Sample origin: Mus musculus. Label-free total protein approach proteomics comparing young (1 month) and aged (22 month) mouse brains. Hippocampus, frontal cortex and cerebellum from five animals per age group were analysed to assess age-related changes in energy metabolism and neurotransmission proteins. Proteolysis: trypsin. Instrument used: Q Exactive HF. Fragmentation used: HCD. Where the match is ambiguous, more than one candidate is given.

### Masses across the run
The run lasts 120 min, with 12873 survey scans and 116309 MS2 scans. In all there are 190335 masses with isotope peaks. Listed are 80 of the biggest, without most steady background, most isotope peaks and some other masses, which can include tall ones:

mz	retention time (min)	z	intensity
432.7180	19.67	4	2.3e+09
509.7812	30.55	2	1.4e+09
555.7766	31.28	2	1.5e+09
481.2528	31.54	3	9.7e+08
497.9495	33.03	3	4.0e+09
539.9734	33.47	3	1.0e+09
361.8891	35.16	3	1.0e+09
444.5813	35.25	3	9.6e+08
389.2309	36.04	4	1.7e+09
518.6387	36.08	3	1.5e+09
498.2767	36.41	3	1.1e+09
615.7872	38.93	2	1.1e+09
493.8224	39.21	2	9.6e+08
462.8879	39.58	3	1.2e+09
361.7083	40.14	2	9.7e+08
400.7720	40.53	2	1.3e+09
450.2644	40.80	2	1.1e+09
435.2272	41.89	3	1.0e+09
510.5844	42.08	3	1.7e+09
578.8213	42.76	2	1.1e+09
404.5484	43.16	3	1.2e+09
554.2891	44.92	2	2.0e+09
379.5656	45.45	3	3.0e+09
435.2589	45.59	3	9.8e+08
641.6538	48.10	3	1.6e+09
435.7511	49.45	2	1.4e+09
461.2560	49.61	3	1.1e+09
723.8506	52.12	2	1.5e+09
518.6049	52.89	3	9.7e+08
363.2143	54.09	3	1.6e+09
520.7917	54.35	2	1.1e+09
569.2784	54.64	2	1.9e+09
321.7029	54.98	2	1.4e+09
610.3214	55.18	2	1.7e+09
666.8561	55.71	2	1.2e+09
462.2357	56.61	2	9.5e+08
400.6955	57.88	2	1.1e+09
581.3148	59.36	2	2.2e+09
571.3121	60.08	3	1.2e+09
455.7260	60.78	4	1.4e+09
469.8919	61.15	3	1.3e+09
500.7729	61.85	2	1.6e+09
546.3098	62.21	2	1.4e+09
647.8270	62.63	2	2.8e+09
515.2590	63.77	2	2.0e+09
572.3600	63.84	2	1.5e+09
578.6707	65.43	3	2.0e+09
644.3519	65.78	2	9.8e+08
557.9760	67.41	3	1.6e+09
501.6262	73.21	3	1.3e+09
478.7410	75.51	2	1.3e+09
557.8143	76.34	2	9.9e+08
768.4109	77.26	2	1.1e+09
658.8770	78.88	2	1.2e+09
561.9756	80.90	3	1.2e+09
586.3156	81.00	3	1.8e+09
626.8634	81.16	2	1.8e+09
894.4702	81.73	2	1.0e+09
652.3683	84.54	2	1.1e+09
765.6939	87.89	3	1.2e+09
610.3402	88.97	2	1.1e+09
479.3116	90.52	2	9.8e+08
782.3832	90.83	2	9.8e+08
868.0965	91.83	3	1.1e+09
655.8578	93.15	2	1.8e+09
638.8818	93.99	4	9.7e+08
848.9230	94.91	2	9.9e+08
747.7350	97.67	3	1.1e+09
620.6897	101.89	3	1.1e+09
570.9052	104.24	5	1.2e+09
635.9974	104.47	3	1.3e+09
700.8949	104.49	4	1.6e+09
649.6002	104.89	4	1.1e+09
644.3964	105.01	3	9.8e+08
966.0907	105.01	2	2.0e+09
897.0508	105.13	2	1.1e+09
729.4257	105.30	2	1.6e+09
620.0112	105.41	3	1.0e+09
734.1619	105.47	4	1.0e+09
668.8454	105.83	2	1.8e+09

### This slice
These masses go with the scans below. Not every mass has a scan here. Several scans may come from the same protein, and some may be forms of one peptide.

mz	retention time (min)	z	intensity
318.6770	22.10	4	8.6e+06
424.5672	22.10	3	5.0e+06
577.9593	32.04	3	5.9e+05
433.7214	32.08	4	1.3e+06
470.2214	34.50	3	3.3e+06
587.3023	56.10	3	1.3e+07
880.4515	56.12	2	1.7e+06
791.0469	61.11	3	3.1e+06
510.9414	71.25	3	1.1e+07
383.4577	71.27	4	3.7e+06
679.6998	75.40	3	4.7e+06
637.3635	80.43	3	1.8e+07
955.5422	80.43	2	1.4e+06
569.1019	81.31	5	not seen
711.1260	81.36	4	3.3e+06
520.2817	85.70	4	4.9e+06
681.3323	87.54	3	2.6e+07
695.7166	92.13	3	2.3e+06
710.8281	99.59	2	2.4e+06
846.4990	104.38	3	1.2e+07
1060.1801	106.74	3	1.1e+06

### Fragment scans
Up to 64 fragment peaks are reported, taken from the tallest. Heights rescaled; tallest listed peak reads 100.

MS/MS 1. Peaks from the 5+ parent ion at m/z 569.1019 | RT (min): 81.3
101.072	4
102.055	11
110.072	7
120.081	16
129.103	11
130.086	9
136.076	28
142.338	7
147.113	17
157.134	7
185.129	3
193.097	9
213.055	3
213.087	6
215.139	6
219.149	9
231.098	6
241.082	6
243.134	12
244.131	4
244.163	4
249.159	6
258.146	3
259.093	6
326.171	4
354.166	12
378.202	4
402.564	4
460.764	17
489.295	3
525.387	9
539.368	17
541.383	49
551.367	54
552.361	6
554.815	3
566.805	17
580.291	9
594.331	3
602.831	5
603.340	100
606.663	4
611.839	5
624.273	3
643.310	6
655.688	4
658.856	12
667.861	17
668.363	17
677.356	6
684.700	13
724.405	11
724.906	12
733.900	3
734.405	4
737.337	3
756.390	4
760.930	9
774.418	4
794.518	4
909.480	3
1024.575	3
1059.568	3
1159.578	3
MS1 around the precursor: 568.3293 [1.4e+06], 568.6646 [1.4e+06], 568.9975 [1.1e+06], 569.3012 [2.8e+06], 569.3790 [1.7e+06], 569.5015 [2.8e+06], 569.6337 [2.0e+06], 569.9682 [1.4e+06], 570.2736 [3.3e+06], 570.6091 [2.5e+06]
Explained peaks: 147.113 y1+ | 460.764 y7++ | 566.805 y9++ | 378.202 y9+++ | 1024.575 b8+ | 611.839 b10++ | 677.356 b11++ | 733.900 b12++ | 129.103 y1-H2O+ | 130.086 y1-NH3+ | 258.146 y2-H2O+ | 602.831 b10-H2O++ | 249.159 a2+ | 101.072 immonium Q | 102.055 immonium E | 110.072 immonium H | 120.081 immonium F | 136.076 immonium Y | 734.405 b12++ 13C
Putative peptide: YLQRIVNHPTMLQDPDVREFLEK (highly likely)
Protein: Sorting nexin-1 (Snx1, Q9WV80)

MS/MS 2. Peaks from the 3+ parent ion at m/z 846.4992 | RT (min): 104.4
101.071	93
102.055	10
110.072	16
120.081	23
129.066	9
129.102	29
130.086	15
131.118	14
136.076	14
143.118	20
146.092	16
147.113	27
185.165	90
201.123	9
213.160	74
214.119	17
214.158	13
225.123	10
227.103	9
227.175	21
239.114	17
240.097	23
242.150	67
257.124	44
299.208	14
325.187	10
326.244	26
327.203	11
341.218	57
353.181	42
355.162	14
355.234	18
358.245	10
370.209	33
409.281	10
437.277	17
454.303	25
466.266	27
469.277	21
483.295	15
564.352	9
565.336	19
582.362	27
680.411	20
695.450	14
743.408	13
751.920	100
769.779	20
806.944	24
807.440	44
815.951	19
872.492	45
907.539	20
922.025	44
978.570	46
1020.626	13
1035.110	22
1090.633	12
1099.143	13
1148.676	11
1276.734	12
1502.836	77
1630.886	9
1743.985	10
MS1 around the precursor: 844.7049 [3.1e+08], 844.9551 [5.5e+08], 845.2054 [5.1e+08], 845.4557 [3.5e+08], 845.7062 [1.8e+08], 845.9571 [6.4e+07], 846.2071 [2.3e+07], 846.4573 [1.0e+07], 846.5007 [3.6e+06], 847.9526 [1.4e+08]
Explained peaks: 147.113 y1+ | 680.411 y5+ | 907.539 y7+ | 1020.626 y8+ | 1148.676 y9+ | 1276.734 y10+ | 1502.836 y12+ | 751.920 y12++ | 1630.886 y13+ | 815.951 y13++ | 1743.985 y14+ | 872.492 y14++ | 922.025 y15++ | 978.570 y16++ | 1035.110 y17++ | 1099.143 y18++ | 213.160 b2+ | 341.218 b3+ | 469.277 b4+ | 582.362 b5+ | 695.450 b6+ | 129.102 y1-H2O+ | 130.086 y1-NH3+ | 743.408 y12-NH3++ | 806.944 y13-H2O++ | 807.440 y13-NH3++ | 1090.633 y18-NH3++ | 564.352 b5-H2O+ | 565.336 b5-NH3+ | 185.165 a2+ | 227.103 PE internal | 227.175 LL internal | 242.150 LQ internal | 257.124 QQ internal | 326.244 LLV internal | 355.162 QPE internal | 355.234 QLL internal | 370.209 LQQ internal | 454.303 QLLV internal | 483.295 LQQL internal | 101.071 immonium Q | 102.055 immonium E | 136.076 immonium Y
Putative peptide: VLQQLLVLQPEQQLNIYRTLK (almost certain)
Protein: Phosphatidate cytidylyltransferase 1 (Cds1, P98191)

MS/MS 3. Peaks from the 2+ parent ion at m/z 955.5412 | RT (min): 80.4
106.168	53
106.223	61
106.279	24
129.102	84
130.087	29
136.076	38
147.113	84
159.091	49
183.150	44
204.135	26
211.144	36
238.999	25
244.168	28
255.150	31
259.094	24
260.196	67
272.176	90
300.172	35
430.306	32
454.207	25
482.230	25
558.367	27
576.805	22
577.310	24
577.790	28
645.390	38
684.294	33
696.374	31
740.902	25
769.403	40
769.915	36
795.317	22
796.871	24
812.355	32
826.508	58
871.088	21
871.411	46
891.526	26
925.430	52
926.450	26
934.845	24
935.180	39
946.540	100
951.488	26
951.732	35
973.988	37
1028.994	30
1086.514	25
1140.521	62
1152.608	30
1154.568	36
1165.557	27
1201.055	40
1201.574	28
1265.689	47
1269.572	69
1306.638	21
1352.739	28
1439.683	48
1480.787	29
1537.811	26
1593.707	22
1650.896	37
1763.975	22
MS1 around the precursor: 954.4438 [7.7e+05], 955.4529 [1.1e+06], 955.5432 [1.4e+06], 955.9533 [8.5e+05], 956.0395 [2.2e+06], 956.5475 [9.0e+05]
Explained peaks: 147.113 y1+ | 260.196 y2+ | 430.306 y4+ | 558.367 y6+ | 645.390 y7+ | 826.508 y17++ | 259.094 b2+ | 696.374 b6+ | 1152.608 b11+ | 576.805 b11++ | 1265.689 b12+ | 1352.739 b13+ | 1480.787 b15+ | 740.902 b15++ | 1537.811 b16+ | 769.403 b16++ | 1650.896 b17+ | 1763.975 b18+ | 129.102 y1-H2O+ | 130.087 y1-NH3+ | 946.540 precursor-H2O++ | 577.310 b11++ 13C
Putative peptide: EELPRAVGTQALSGAGLLK (almost certain)
Protein: Sorting nexin-1 (Snx1, Q9WV80)

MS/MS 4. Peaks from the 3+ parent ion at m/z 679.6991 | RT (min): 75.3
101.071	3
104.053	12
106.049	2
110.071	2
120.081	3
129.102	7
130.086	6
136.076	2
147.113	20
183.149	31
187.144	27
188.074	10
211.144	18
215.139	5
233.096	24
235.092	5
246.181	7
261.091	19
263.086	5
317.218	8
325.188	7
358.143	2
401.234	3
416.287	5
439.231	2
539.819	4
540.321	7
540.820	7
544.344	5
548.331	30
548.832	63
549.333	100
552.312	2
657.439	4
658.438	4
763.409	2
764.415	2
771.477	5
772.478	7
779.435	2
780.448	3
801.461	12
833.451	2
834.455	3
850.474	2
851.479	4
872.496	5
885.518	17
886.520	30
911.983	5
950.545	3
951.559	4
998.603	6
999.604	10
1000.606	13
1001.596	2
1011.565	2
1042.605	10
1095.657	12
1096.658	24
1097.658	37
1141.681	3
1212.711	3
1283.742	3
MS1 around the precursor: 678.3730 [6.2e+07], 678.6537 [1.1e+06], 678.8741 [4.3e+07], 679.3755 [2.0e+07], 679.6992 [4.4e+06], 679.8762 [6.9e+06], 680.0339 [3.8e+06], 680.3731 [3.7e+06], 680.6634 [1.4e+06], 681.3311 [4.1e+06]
Explained peaks: 147.113 y1+ | 801.461 y8+ | 401.234 y8++ | 872.496 y9+ | 1042.605 y11+ | 1141.681 y12+ | 1212.711 y13+ | 1283.742 y14+ | 911.983 y19++ | 215.139 b2+ | 129.102 y1-H2O+ | 130.086 y1-NH3+ | 187.144 a2+ | 104.053 immonium M | 136.076 immonium Y
Putative peptide: TIGSTYMAAVGLAPTAGTRAK (highly likely)
Protein: Adenylate cyclase type 1 (Adcy1, O88444)
Probably mixed in: MEPLNNLQVAVK/2 at m/z 678.37, with 246.181 y2+ | 261.091 b2+ | 317.218 y3+ | 358.143 b3+ | 416.287 y4+ | 544.344 y5+ | 771.477 y7+ | 885.518 y8+ | 998.603 y9+ | 1095.657 y10+

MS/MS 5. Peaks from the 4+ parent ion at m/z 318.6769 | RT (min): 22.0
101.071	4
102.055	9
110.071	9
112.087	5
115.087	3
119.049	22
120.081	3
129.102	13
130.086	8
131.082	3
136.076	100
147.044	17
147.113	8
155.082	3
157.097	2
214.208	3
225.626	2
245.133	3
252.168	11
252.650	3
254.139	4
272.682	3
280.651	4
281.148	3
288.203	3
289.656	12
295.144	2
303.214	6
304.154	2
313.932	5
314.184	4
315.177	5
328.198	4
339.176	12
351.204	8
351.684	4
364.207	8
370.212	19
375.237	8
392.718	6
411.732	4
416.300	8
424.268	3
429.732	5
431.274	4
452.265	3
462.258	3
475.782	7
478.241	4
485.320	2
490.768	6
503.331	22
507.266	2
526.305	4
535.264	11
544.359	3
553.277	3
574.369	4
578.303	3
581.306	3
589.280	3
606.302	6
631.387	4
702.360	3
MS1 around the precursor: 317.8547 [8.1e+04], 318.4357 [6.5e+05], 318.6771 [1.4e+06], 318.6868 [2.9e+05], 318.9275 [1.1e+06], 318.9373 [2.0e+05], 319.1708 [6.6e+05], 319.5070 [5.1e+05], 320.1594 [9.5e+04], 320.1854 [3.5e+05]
Explained peaks: 147.113 y1+ | 303.214 y2+ | 416.300 y3+ | 503.331 y4+ | 252.168 y4++ | 574.369 y5+ | 631.387 y6+ | 475.782 y8++ | 526.305 y9++ | 351.204 y9+++ | 370.212 y10+++ | 478.241 b4+ | 129.102 y1-H2O+ | 130.086 y1-NH3+ | 485.320 y4-H2O+ | 315.177 GTR internal | 112.087 immonium R-NH3 | 136.076 immonium Y
Putative peptide: YGTRYGASLRK (almost certain)
Protein: Large ribosomal subunit protein eL43 (Rpl37a, P61514)

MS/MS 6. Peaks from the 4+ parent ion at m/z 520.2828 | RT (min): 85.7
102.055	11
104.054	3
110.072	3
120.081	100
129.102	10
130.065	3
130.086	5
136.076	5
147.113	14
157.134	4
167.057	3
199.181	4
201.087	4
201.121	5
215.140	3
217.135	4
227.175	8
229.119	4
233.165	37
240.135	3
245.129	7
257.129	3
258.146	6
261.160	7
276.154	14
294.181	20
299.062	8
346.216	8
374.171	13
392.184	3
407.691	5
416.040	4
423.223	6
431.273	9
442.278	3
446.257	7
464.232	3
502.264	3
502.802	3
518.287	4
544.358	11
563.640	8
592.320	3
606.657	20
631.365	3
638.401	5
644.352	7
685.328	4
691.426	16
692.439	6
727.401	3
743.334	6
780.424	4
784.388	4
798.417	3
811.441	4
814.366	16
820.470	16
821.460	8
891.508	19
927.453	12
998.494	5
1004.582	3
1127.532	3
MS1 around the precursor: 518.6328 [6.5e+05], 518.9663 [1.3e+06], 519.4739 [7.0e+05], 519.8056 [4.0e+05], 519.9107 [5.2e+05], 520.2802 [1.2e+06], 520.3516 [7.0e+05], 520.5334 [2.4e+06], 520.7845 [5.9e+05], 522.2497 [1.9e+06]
Explained peaks: 147.113 y1+ | 431.273 y3+ | 544.358 y4+ | 691.426 y5+ | 346.216 y5++ | 820.470 y6+ | 891.508 y7+ | 446.257 y7++ | 1004.582 y8+ | 502.802 y8++ | 563.640 y14+++ | 606.657 y15+++ | 644.352 y16+++ | 261.160 b2+ | 129.102 y1-H2O+ | 130.086 y1-NH3+ | 233.165 a2+ | 201.087 EA internal | 102.055 immonium E | 120.081 immonium F
Putative peptide: FLEARQEEALAEFLQRK (almost certain)
Protein: Vacuolar protein sorting-associated protein 18 homolog (Vps18, Q8R307)

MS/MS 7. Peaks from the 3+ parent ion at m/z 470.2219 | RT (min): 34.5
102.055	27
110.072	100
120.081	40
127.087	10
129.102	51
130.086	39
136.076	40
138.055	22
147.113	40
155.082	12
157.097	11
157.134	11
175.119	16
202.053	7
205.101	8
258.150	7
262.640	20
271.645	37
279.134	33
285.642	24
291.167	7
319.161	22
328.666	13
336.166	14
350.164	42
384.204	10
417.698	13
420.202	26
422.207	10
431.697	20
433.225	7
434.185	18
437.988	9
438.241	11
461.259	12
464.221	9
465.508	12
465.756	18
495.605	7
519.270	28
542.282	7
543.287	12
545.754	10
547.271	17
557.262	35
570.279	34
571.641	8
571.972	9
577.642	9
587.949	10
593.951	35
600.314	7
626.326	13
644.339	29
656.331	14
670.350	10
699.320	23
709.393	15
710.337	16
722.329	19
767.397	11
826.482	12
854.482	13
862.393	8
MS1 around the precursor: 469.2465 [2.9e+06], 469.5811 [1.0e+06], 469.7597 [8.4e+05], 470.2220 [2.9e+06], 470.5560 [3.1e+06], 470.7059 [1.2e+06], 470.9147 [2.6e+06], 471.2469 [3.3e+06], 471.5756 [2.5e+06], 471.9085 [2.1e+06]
Explained peaks: 147.113 y1+ | 319.161 y3+ | 434.185 y4+ | 547.271 y5+ | 710.337 y6+ | 433.225 b3+ | 570.279 b4+ | 285.642 b4++ | 699.320 b5+ | 350.164 b5++ | 862.393 b6+ | 431.697 b6++ | 545.754 b8++ | 129.102 y1-H2O+ | 130.086 y1-NH3+ | 102.055 a1+ | 542.282 a4+ | 464.221 precursor-H2O+++ | 110.072 immonium H | 120.081 immonium F | 136.076 immonium Y
Putative peptide: ERFHEYLDGDK (almost certain)
Protein: tRNA-dihydrouridine(47) synthase [NAD(P)(+)]-like (Dus3l, Q91XI1)

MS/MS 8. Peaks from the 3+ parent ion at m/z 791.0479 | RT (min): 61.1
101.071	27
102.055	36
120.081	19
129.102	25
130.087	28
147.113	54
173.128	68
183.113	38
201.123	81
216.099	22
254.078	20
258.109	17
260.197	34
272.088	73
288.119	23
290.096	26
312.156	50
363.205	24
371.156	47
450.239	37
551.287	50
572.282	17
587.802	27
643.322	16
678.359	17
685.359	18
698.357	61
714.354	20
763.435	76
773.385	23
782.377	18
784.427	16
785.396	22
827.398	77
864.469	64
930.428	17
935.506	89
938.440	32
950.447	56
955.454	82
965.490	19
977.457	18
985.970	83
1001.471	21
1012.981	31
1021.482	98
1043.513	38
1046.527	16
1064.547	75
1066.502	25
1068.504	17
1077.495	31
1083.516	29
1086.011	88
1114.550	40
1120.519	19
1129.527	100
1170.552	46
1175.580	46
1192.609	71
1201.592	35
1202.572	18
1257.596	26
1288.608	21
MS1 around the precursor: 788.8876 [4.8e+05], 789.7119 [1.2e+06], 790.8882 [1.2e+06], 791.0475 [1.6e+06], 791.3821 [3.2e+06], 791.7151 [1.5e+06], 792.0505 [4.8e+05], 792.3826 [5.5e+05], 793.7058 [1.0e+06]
Explained peaks: 147.113 y1+ | 260.197 y2+ | 363.205 y3+ | 450.239 y4+ | 551.287 y5+ | 698.357 y6+ | 827.398 y7+ | 955.454 y8+ | 1083.516 y9+ | 1170.552 y10+ | 1257.596 y11+ | 950.447 y18++ | 985.970 y19++ | 1021.482 y20++ | 1086.011 y21++ | 1129.527 y22++ | 201.123 b2+ | 685.359 b7+ | 784.427 b8+ | 1043.513 b11+ | 1114.550 b12+ | 1201.592 b13+ | 1288.608 b14+ | 129.102 y1-H2O+ | 130.087 y1-NH3+ | 938.440 y8-NH3+ | 1066.502 y9-NH3+ | 977.457 y19-NH3++ | 1012.981 y20-NH3++ | 1077.495 y21-NH3++ | 1120.519 y22-H2O++ | 183.113 b2-H2O+ | 312.156 b3-H2O+ | 173.128 a2+ | 216.099 SQ internal | 258.109 QE internal | 288.119 SEA internal | 101.071 immonium Q | 102.055 immonium E | 120.081 immonium F
Putative peptide: LSEAAGRVGSDASSQQEFTSCLK (almost certain)
Protein: Peroxisomal biogenesis factor 19 (Pex19, Q8VCI5)

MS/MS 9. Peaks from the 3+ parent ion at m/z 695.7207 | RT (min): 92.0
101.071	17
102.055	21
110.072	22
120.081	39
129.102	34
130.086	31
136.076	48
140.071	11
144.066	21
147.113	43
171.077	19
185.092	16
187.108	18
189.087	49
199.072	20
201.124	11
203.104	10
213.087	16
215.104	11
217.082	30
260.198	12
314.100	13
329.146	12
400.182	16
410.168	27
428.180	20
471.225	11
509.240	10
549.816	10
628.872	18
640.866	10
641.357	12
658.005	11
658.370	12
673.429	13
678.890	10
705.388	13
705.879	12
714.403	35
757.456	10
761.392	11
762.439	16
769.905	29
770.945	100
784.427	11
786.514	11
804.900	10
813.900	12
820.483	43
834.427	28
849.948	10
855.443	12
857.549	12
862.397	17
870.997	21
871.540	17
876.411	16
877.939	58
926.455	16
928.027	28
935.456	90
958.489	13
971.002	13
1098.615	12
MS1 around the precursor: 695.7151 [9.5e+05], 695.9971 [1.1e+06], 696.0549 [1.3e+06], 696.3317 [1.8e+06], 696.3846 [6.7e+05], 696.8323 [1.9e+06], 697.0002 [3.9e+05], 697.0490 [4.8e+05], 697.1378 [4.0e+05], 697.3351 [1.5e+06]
Explained peaks: 147.113 y1+ | 260.198 y2+ | 757.456 y6+ | 678.890 y11++ | 714.403 y12++ | 770.945 y13++ | 820.483 y14++ | 870.997 y15++ | 928.027 y16++ | 129.102 y1-H2O+ | 130.086 y1-NH3+ | 705.388 y12-H2O++ | 705.879 y12-NH3++ | 762.439 y13-NH3++ | 213.087 b2-H2O+ | 428.180 b4-H2O+ | 102.055 a1+ | 203.104 a2+ | 101.071 immonium Q
Putative peptide: ETNTVLARLNSELQQQLK (highly likely)
Protein: RalBP1-associated Eps domain-containing protein 1 (Reps1, O54916)

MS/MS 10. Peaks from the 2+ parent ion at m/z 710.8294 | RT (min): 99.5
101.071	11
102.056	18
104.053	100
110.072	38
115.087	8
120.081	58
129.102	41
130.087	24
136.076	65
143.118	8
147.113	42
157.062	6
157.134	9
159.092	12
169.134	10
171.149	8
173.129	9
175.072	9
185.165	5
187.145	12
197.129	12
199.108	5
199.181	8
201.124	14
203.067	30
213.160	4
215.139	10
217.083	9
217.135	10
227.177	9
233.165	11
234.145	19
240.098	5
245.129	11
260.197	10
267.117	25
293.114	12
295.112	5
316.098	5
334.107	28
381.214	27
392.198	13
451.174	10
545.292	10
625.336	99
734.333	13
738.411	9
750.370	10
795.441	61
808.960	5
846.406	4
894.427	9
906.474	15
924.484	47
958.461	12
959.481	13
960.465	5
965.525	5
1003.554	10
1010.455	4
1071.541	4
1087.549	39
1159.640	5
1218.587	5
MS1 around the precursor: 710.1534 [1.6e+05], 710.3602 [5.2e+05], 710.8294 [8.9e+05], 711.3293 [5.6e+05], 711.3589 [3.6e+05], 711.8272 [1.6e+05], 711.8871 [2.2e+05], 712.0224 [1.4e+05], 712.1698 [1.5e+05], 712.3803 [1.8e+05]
Explained peaks: 147.113 y1+ | 234.145 y2+ | 381.214 y3+ | 625.336 y5+ | 795.441 y7+ | 924.484 y8+ | 1087.549 y9+ | 1218.587 y10+ | 203.067 b2+ | 334.107 b3+ | 129.102 y1-H2O+ | 130.087 y1-NH3+ | 906.474 y8-H2O+ | 316.098 b3-H2O+ | 175.072 a2+ | 217.135 PF-CO internal | 245.129 PF internal | 267.117 MY-CO internal | 293.114 YE internal | 295.112 MY internal | 392.198 PFF internal | 102.056 immonium E | 104.053 immonium M | 120.081 immonium F | 136.076 immonium Y
Putative peptide: SDMYEGLPFFSK (almost certain)
Protein: Calcium-independent phospholipase A2-gamma (Pnpla8, Q8K1N1)

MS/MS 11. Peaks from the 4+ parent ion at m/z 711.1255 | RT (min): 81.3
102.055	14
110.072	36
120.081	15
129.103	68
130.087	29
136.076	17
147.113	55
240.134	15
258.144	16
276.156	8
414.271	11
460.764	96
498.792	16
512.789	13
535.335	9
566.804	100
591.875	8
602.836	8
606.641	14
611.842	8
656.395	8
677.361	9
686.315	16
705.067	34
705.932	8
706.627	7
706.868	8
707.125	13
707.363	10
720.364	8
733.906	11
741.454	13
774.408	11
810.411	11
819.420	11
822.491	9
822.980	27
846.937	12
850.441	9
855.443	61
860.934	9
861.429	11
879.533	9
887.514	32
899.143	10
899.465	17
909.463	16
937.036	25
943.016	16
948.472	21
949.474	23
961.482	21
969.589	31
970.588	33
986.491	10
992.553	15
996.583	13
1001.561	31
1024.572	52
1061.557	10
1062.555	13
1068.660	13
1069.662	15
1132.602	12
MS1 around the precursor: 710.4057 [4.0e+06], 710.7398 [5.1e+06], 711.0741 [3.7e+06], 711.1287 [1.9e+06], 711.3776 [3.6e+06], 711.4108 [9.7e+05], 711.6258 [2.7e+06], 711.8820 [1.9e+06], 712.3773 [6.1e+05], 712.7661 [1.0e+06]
Same neutral mass as scan 1, at another charge and at about the same time. The peaks in common include scan 1's b8+, b10++, b11++, b12++, y1+, y7++ and y9++.
Explained peaks: 147.113 y1+ | 276.156 y2+ | 460.764 y7++ | 1132.602 y9+ | 566.804 y9++ | 810.411 y13++ | 860.934 y14++ | 909.463 y15++ | 606.641 y15+++ | 887.514 b7+ | 1024.572 b8+ | 512.789 b8++ | 611.842 b10++ | 677.361 b11++ | 733.906 b12++ | 855.443 b14++ | 961.482 b16++ | 129.103 y1-H2O+ | 130.087 y1-NH3+ | 258.144 y2-H2O+ | 656.395 b5-H2O+ | 602.836 b10-H2O++ | 846.937 b14-NH3++ | 996.583 a8+ | 706.627 precursor-H2O++++ | 706.868 precursor-NH3++++ | 686.315 PTMLQD internal | 102.055 immonium E | 110.072 immonium H | 120.081 immonium F | 136.076 immonium Y | 707.125 precursor-NH3++++ 13C | 861.429 y14++ 13C
Putative peptide: YLQRIVNHPTMLQDPDVREFLEK (highly likely)
Protein: Sorting nexin-1 (Snx1, Q9WV80)

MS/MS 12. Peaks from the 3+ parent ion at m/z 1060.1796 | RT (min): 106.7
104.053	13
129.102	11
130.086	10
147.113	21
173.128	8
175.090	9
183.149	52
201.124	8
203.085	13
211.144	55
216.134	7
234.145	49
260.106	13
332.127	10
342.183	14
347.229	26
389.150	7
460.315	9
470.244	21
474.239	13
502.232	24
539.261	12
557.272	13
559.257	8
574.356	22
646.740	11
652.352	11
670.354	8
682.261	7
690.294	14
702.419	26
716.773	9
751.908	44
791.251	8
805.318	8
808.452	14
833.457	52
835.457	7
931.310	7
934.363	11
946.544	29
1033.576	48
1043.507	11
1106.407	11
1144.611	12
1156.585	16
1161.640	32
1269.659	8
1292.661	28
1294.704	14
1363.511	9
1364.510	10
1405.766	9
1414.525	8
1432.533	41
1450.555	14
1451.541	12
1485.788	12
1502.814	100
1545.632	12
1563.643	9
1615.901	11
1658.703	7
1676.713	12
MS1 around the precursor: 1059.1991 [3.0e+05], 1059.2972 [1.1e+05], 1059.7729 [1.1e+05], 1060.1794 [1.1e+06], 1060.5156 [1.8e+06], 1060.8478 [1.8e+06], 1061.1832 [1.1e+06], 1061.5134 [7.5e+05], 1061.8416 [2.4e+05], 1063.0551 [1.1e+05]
Explained peaks: 147.113 y1+ | 234.145 y2+ | 347.229 y3+ | 460.315 y4+ | 574.356 y5+ | 702.419 y6+ | 833.457 y7+ | 946.544 y8+ | 1033.576 y9+ | 1161.640 y10+ | 1292.661 y11+ | 1405.766 y12+ | 1502.814 y13+ | 751.908 y13++ | 1615.901 y14+ | 808.452 y14++ | 203.085 b2+ | 332.127 b3+ | 389.150 b4+ | 502.232 b5+ | 559.257 b6+ | 690.294 b7+ | 805.318 b8+ | 934.363 b9+ | 1106.407 b11+ | 1363.511 b14+ | 1450.555 b15+ | 1563.643 b16+ | 1676.713 b17+ | 129.102 y1-H2O+ | 130.086 y1-NH3+ | 216.134 y2-H2O+ | 1144.611 y10-NH3+ | 1485.788 y13-NH3+ | 1432.533 b15-H2O+ | 1545.632 b16-H2O+ | 1658.703 b17-H2O+ | 175.090 a2+ | 474.239 a5+ | 173.128 SI-CO internal | 183.149 LP-CO internal | 201.124 SI internal | 211.144 LP internal | 260.106 MQ internal | 342.183 PIM internal | 470.244 PIMQ internal | 557.272 PIMQS internal | 104.053 immonium M | 1364.510 b14+ 13C
Putative peptide: AMEGLGMDEGDGEASILPIMQSIMQNLLSK (almost certain)
Protein: Peroxisomal biogenesis factor 19 (Pex19, Q8VCI5)

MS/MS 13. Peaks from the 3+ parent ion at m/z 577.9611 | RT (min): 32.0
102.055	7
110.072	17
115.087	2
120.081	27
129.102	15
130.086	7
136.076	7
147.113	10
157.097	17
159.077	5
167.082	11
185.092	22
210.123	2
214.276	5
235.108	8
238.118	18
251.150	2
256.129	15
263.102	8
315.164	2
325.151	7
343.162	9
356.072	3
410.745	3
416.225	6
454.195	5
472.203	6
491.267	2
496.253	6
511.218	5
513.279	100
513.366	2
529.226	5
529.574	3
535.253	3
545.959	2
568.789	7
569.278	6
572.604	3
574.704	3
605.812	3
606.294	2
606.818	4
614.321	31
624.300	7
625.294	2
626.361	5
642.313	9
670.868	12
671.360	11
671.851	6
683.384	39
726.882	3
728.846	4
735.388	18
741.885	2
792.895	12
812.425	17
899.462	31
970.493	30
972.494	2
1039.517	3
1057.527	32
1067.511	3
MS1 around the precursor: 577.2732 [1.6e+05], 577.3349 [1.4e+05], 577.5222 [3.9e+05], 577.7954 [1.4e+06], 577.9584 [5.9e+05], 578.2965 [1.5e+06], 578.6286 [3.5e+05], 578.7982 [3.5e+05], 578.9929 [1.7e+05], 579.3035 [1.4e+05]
Explained peaks: 147.113 y1+ | 614.321 y10++ | 670.868 y11++ | 735.388 y12++ | 792.895 y13++ | 263.102 b2+ | 529.226 b9++ | 129.102 y1-H2O+ | 130.086 y1-NH3+ | 605.812 y10-NH3++ | 726.882 y12-NH3++ | 235.108 a2+ | 511.218 NHCR internal | 102.055 immonium E | 110.072 immonium H | 120.081 immonium F
Putative peptide: FDELATENHCRRIK (highly likely)
Protein: Adenylate cyclase type 1 (Adcy1, O88444)

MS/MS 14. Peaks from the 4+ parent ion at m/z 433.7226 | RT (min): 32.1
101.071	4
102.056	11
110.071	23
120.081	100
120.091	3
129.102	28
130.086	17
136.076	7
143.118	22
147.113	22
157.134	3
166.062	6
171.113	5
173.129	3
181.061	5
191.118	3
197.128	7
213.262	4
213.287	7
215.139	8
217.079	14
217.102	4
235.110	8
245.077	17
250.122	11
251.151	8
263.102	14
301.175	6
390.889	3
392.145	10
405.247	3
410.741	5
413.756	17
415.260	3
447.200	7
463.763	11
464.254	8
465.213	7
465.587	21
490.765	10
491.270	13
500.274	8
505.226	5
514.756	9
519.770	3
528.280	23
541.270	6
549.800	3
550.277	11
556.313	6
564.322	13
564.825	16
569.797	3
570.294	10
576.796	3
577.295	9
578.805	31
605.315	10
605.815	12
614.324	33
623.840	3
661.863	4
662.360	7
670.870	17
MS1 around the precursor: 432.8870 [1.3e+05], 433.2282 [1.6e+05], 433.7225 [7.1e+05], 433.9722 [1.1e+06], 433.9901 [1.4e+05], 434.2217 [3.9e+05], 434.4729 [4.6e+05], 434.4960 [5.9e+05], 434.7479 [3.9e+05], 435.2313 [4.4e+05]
The same neutral mass as scan 13, at another charge and at about the same time. Recurring here: scan 13's b2+, y1+, y10++ and y11++.
Explained peaks: 147.113 y1+ | 463.763 y7++ | 528.280 y8++ | 578.805 y9++ | 614.324 y10++ | 670.870 y11++ | 263.102 b2+ | 392.145 b3+ | 505.226 b4+ | 129.102 y1-H2O+ | 130.086 y1-NH3+ | 519.770 y8-NH3++ | 569.797 y9-H2O++ | 570.294 y9-NH3++ | 605.315 y10-H2O++ | 605.815 y10-NH3++ | 661.863 y11-H2O++ | 662.360 y11-NH3++ | 235.110 a2+ | 245.077 DE internal | 102.056 immonium E | 110.071 immonium H | 120.081 immonium F
Putative peptide: FDELATENHCRRIK (almost certain)
Protein: Adenylate cyclase type 1 (Adcy1, O88444)

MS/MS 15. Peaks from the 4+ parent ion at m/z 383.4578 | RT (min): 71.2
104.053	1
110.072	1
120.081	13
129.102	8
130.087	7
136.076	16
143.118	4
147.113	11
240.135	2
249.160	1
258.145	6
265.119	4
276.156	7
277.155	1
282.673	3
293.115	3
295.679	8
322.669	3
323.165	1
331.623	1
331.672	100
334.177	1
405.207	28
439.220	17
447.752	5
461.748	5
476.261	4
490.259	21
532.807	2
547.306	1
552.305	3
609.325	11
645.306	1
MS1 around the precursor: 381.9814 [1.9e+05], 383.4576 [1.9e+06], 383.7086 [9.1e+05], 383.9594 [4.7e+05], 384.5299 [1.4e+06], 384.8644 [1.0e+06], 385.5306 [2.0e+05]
Explained peaks: 147.113 y1+ | 276.156 y2+ | 439.220 y3+ | 552.305 y4+ | 609.325 y5+ | 547.306 b4+ | 331.672 b5++ | 405.207 b6++ | 461.748 b7++ | 490.259 b8++ | 129.102 y1-H2O+ | 130.087 y1-NH3+ | 258.145 y2-H2O+ | 645.306 b5-NH3+ | 322.669 b5-H2O++ | 249.160 LY-CO internal | 265.119 YE-CO internal | 277.155 LY internal | 293.115 YE internal | 334.177 GLY internal | 120.081 immonium F | 136.076 immonium Y
Putative peptide: RRFSDFLGLYEK (almost certain)
Protein: Sorting nexin-1 (Snx1, Q9WV80)

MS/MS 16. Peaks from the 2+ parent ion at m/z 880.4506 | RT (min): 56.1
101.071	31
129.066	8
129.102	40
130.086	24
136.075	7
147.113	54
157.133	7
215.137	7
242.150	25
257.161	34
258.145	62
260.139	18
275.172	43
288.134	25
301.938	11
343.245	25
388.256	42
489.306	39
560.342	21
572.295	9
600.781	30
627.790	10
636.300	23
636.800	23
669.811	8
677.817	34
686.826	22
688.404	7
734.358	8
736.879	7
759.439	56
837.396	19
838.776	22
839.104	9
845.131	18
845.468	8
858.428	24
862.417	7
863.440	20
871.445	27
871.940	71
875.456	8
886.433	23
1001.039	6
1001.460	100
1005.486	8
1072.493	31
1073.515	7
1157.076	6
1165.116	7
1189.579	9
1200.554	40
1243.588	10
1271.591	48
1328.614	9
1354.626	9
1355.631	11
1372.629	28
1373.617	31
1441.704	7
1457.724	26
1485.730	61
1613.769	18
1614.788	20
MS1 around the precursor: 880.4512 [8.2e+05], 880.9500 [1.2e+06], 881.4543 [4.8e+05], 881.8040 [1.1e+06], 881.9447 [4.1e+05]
Explained peaks: 147.113 y1+ | 275.172 y2+ | 388.256 y3+ | 489.306 y4+ | 560.342 y5+ | 688.404 y6+ | 759.439 y7+ | 736.879 y12++ | 288.134 b2+ | 572.295 b4+ | 886.433 b6+ | 1001.460 b7+ | 1072.493 b8+ | 1200.554 b9+ | 600.781 b9++ | 1271.591 b10+ | 636.300 b10++ | 1372.629 b11+ | 686.826 b11++ | 1485.730 b12+ | 1613.769 b13+ | 129.102 y1-H2O+ | 130.086 y1-NH3+ | 257.161 y2-H2O+ | 258.145 y2-NH3+ | 627.790 b10-NH3++ | 1354.626 b11-H2O+ | 677.817 b11-H2O++ | 734.358 b12-H2O++ | 260.139 a2+ | 1457.724 a12+ | 871.445 precursor-H2O++ | 871.940 precursor-NH3++ | 215.137 TL internal | 242.150 LQ internal | 101.071 immonium Q | 636.800 b10++ 13C | 1355.631 b11-H2O+ 13C
Putative peptide: TWQRWQDAQATLQK (almost certain)
Protein: Sorting nexin-1 (Snx1, Q9WV80)

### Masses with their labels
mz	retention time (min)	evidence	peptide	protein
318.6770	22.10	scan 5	YGTRYGASLRK	Rpl37a
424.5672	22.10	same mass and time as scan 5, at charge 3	YGTRYGASLRK	Rpl37a
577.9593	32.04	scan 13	FDELATENHCRRIK	Adcy1
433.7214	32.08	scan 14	FDELATENHCRRIK	Adcy1
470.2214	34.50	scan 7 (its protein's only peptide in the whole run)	ERFHEYLDGDK	Dus3l (rests on one peptide)
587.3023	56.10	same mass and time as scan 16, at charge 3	TWQRWQDAQATLQK	Snx1
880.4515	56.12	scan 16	TWQRWQDAQATLQK	Snx1
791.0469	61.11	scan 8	LSEAAGRVGSDASSQQEFTSCLK	Pex19
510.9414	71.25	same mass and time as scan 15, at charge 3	RRFSDFLGLYEK	Snx1
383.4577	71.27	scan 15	RRFSDFLGLYEK	Snx1
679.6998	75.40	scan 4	TIGSTYMAAVGLAPTAGTRAK	Adcy1
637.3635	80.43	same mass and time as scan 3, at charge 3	EELPRAVGTQALSGAGLLK	Snx1
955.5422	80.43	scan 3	EELPRAVGTQALSGAGLLK	Snx1
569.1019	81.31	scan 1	YLQRIVNHPTMLQDPDVREFLEK	Snx1
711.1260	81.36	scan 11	YLQRIVNHPTMLQDPDVREFLEK	Snx1
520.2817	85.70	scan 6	FLEARQEEALAEFLQRK	Vps18
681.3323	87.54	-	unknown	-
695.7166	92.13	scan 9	ETNTVLARLNSELQQQLK	Reps1
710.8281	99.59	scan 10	SDMYEGLPFFSK	Pnpla8
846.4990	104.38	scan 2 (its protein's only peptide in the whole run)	VLQQLLVLQPEQQLNIYRTLK	Cds1 (rests on one peptide)
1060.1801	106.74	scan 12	AMEGLGMDEGDGEASILPIMQSIMQNLLSK	Pex19

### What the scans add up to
- Scans 1, 3, 11, 15 and 16: 4 peptides of Sorting nexin-1 (Snx1, Q9WV80). These scans cover residues 185-196, 245-286 and 416-429 of its 522 residues.
- Scans 4, 13 and 14: 2 peptides of Adenylate cyclase type 1 (Adcy1, O88444). These scans cover residues 334-347 and 920-940 of its 1118 residues.
- Scans 8 and 12: 2 peptides of Peroxisomal biogenesis factor 19 (Pex19, Q8VCI5). These scans cover residues 108-130 and 156-185 of its 299 residues.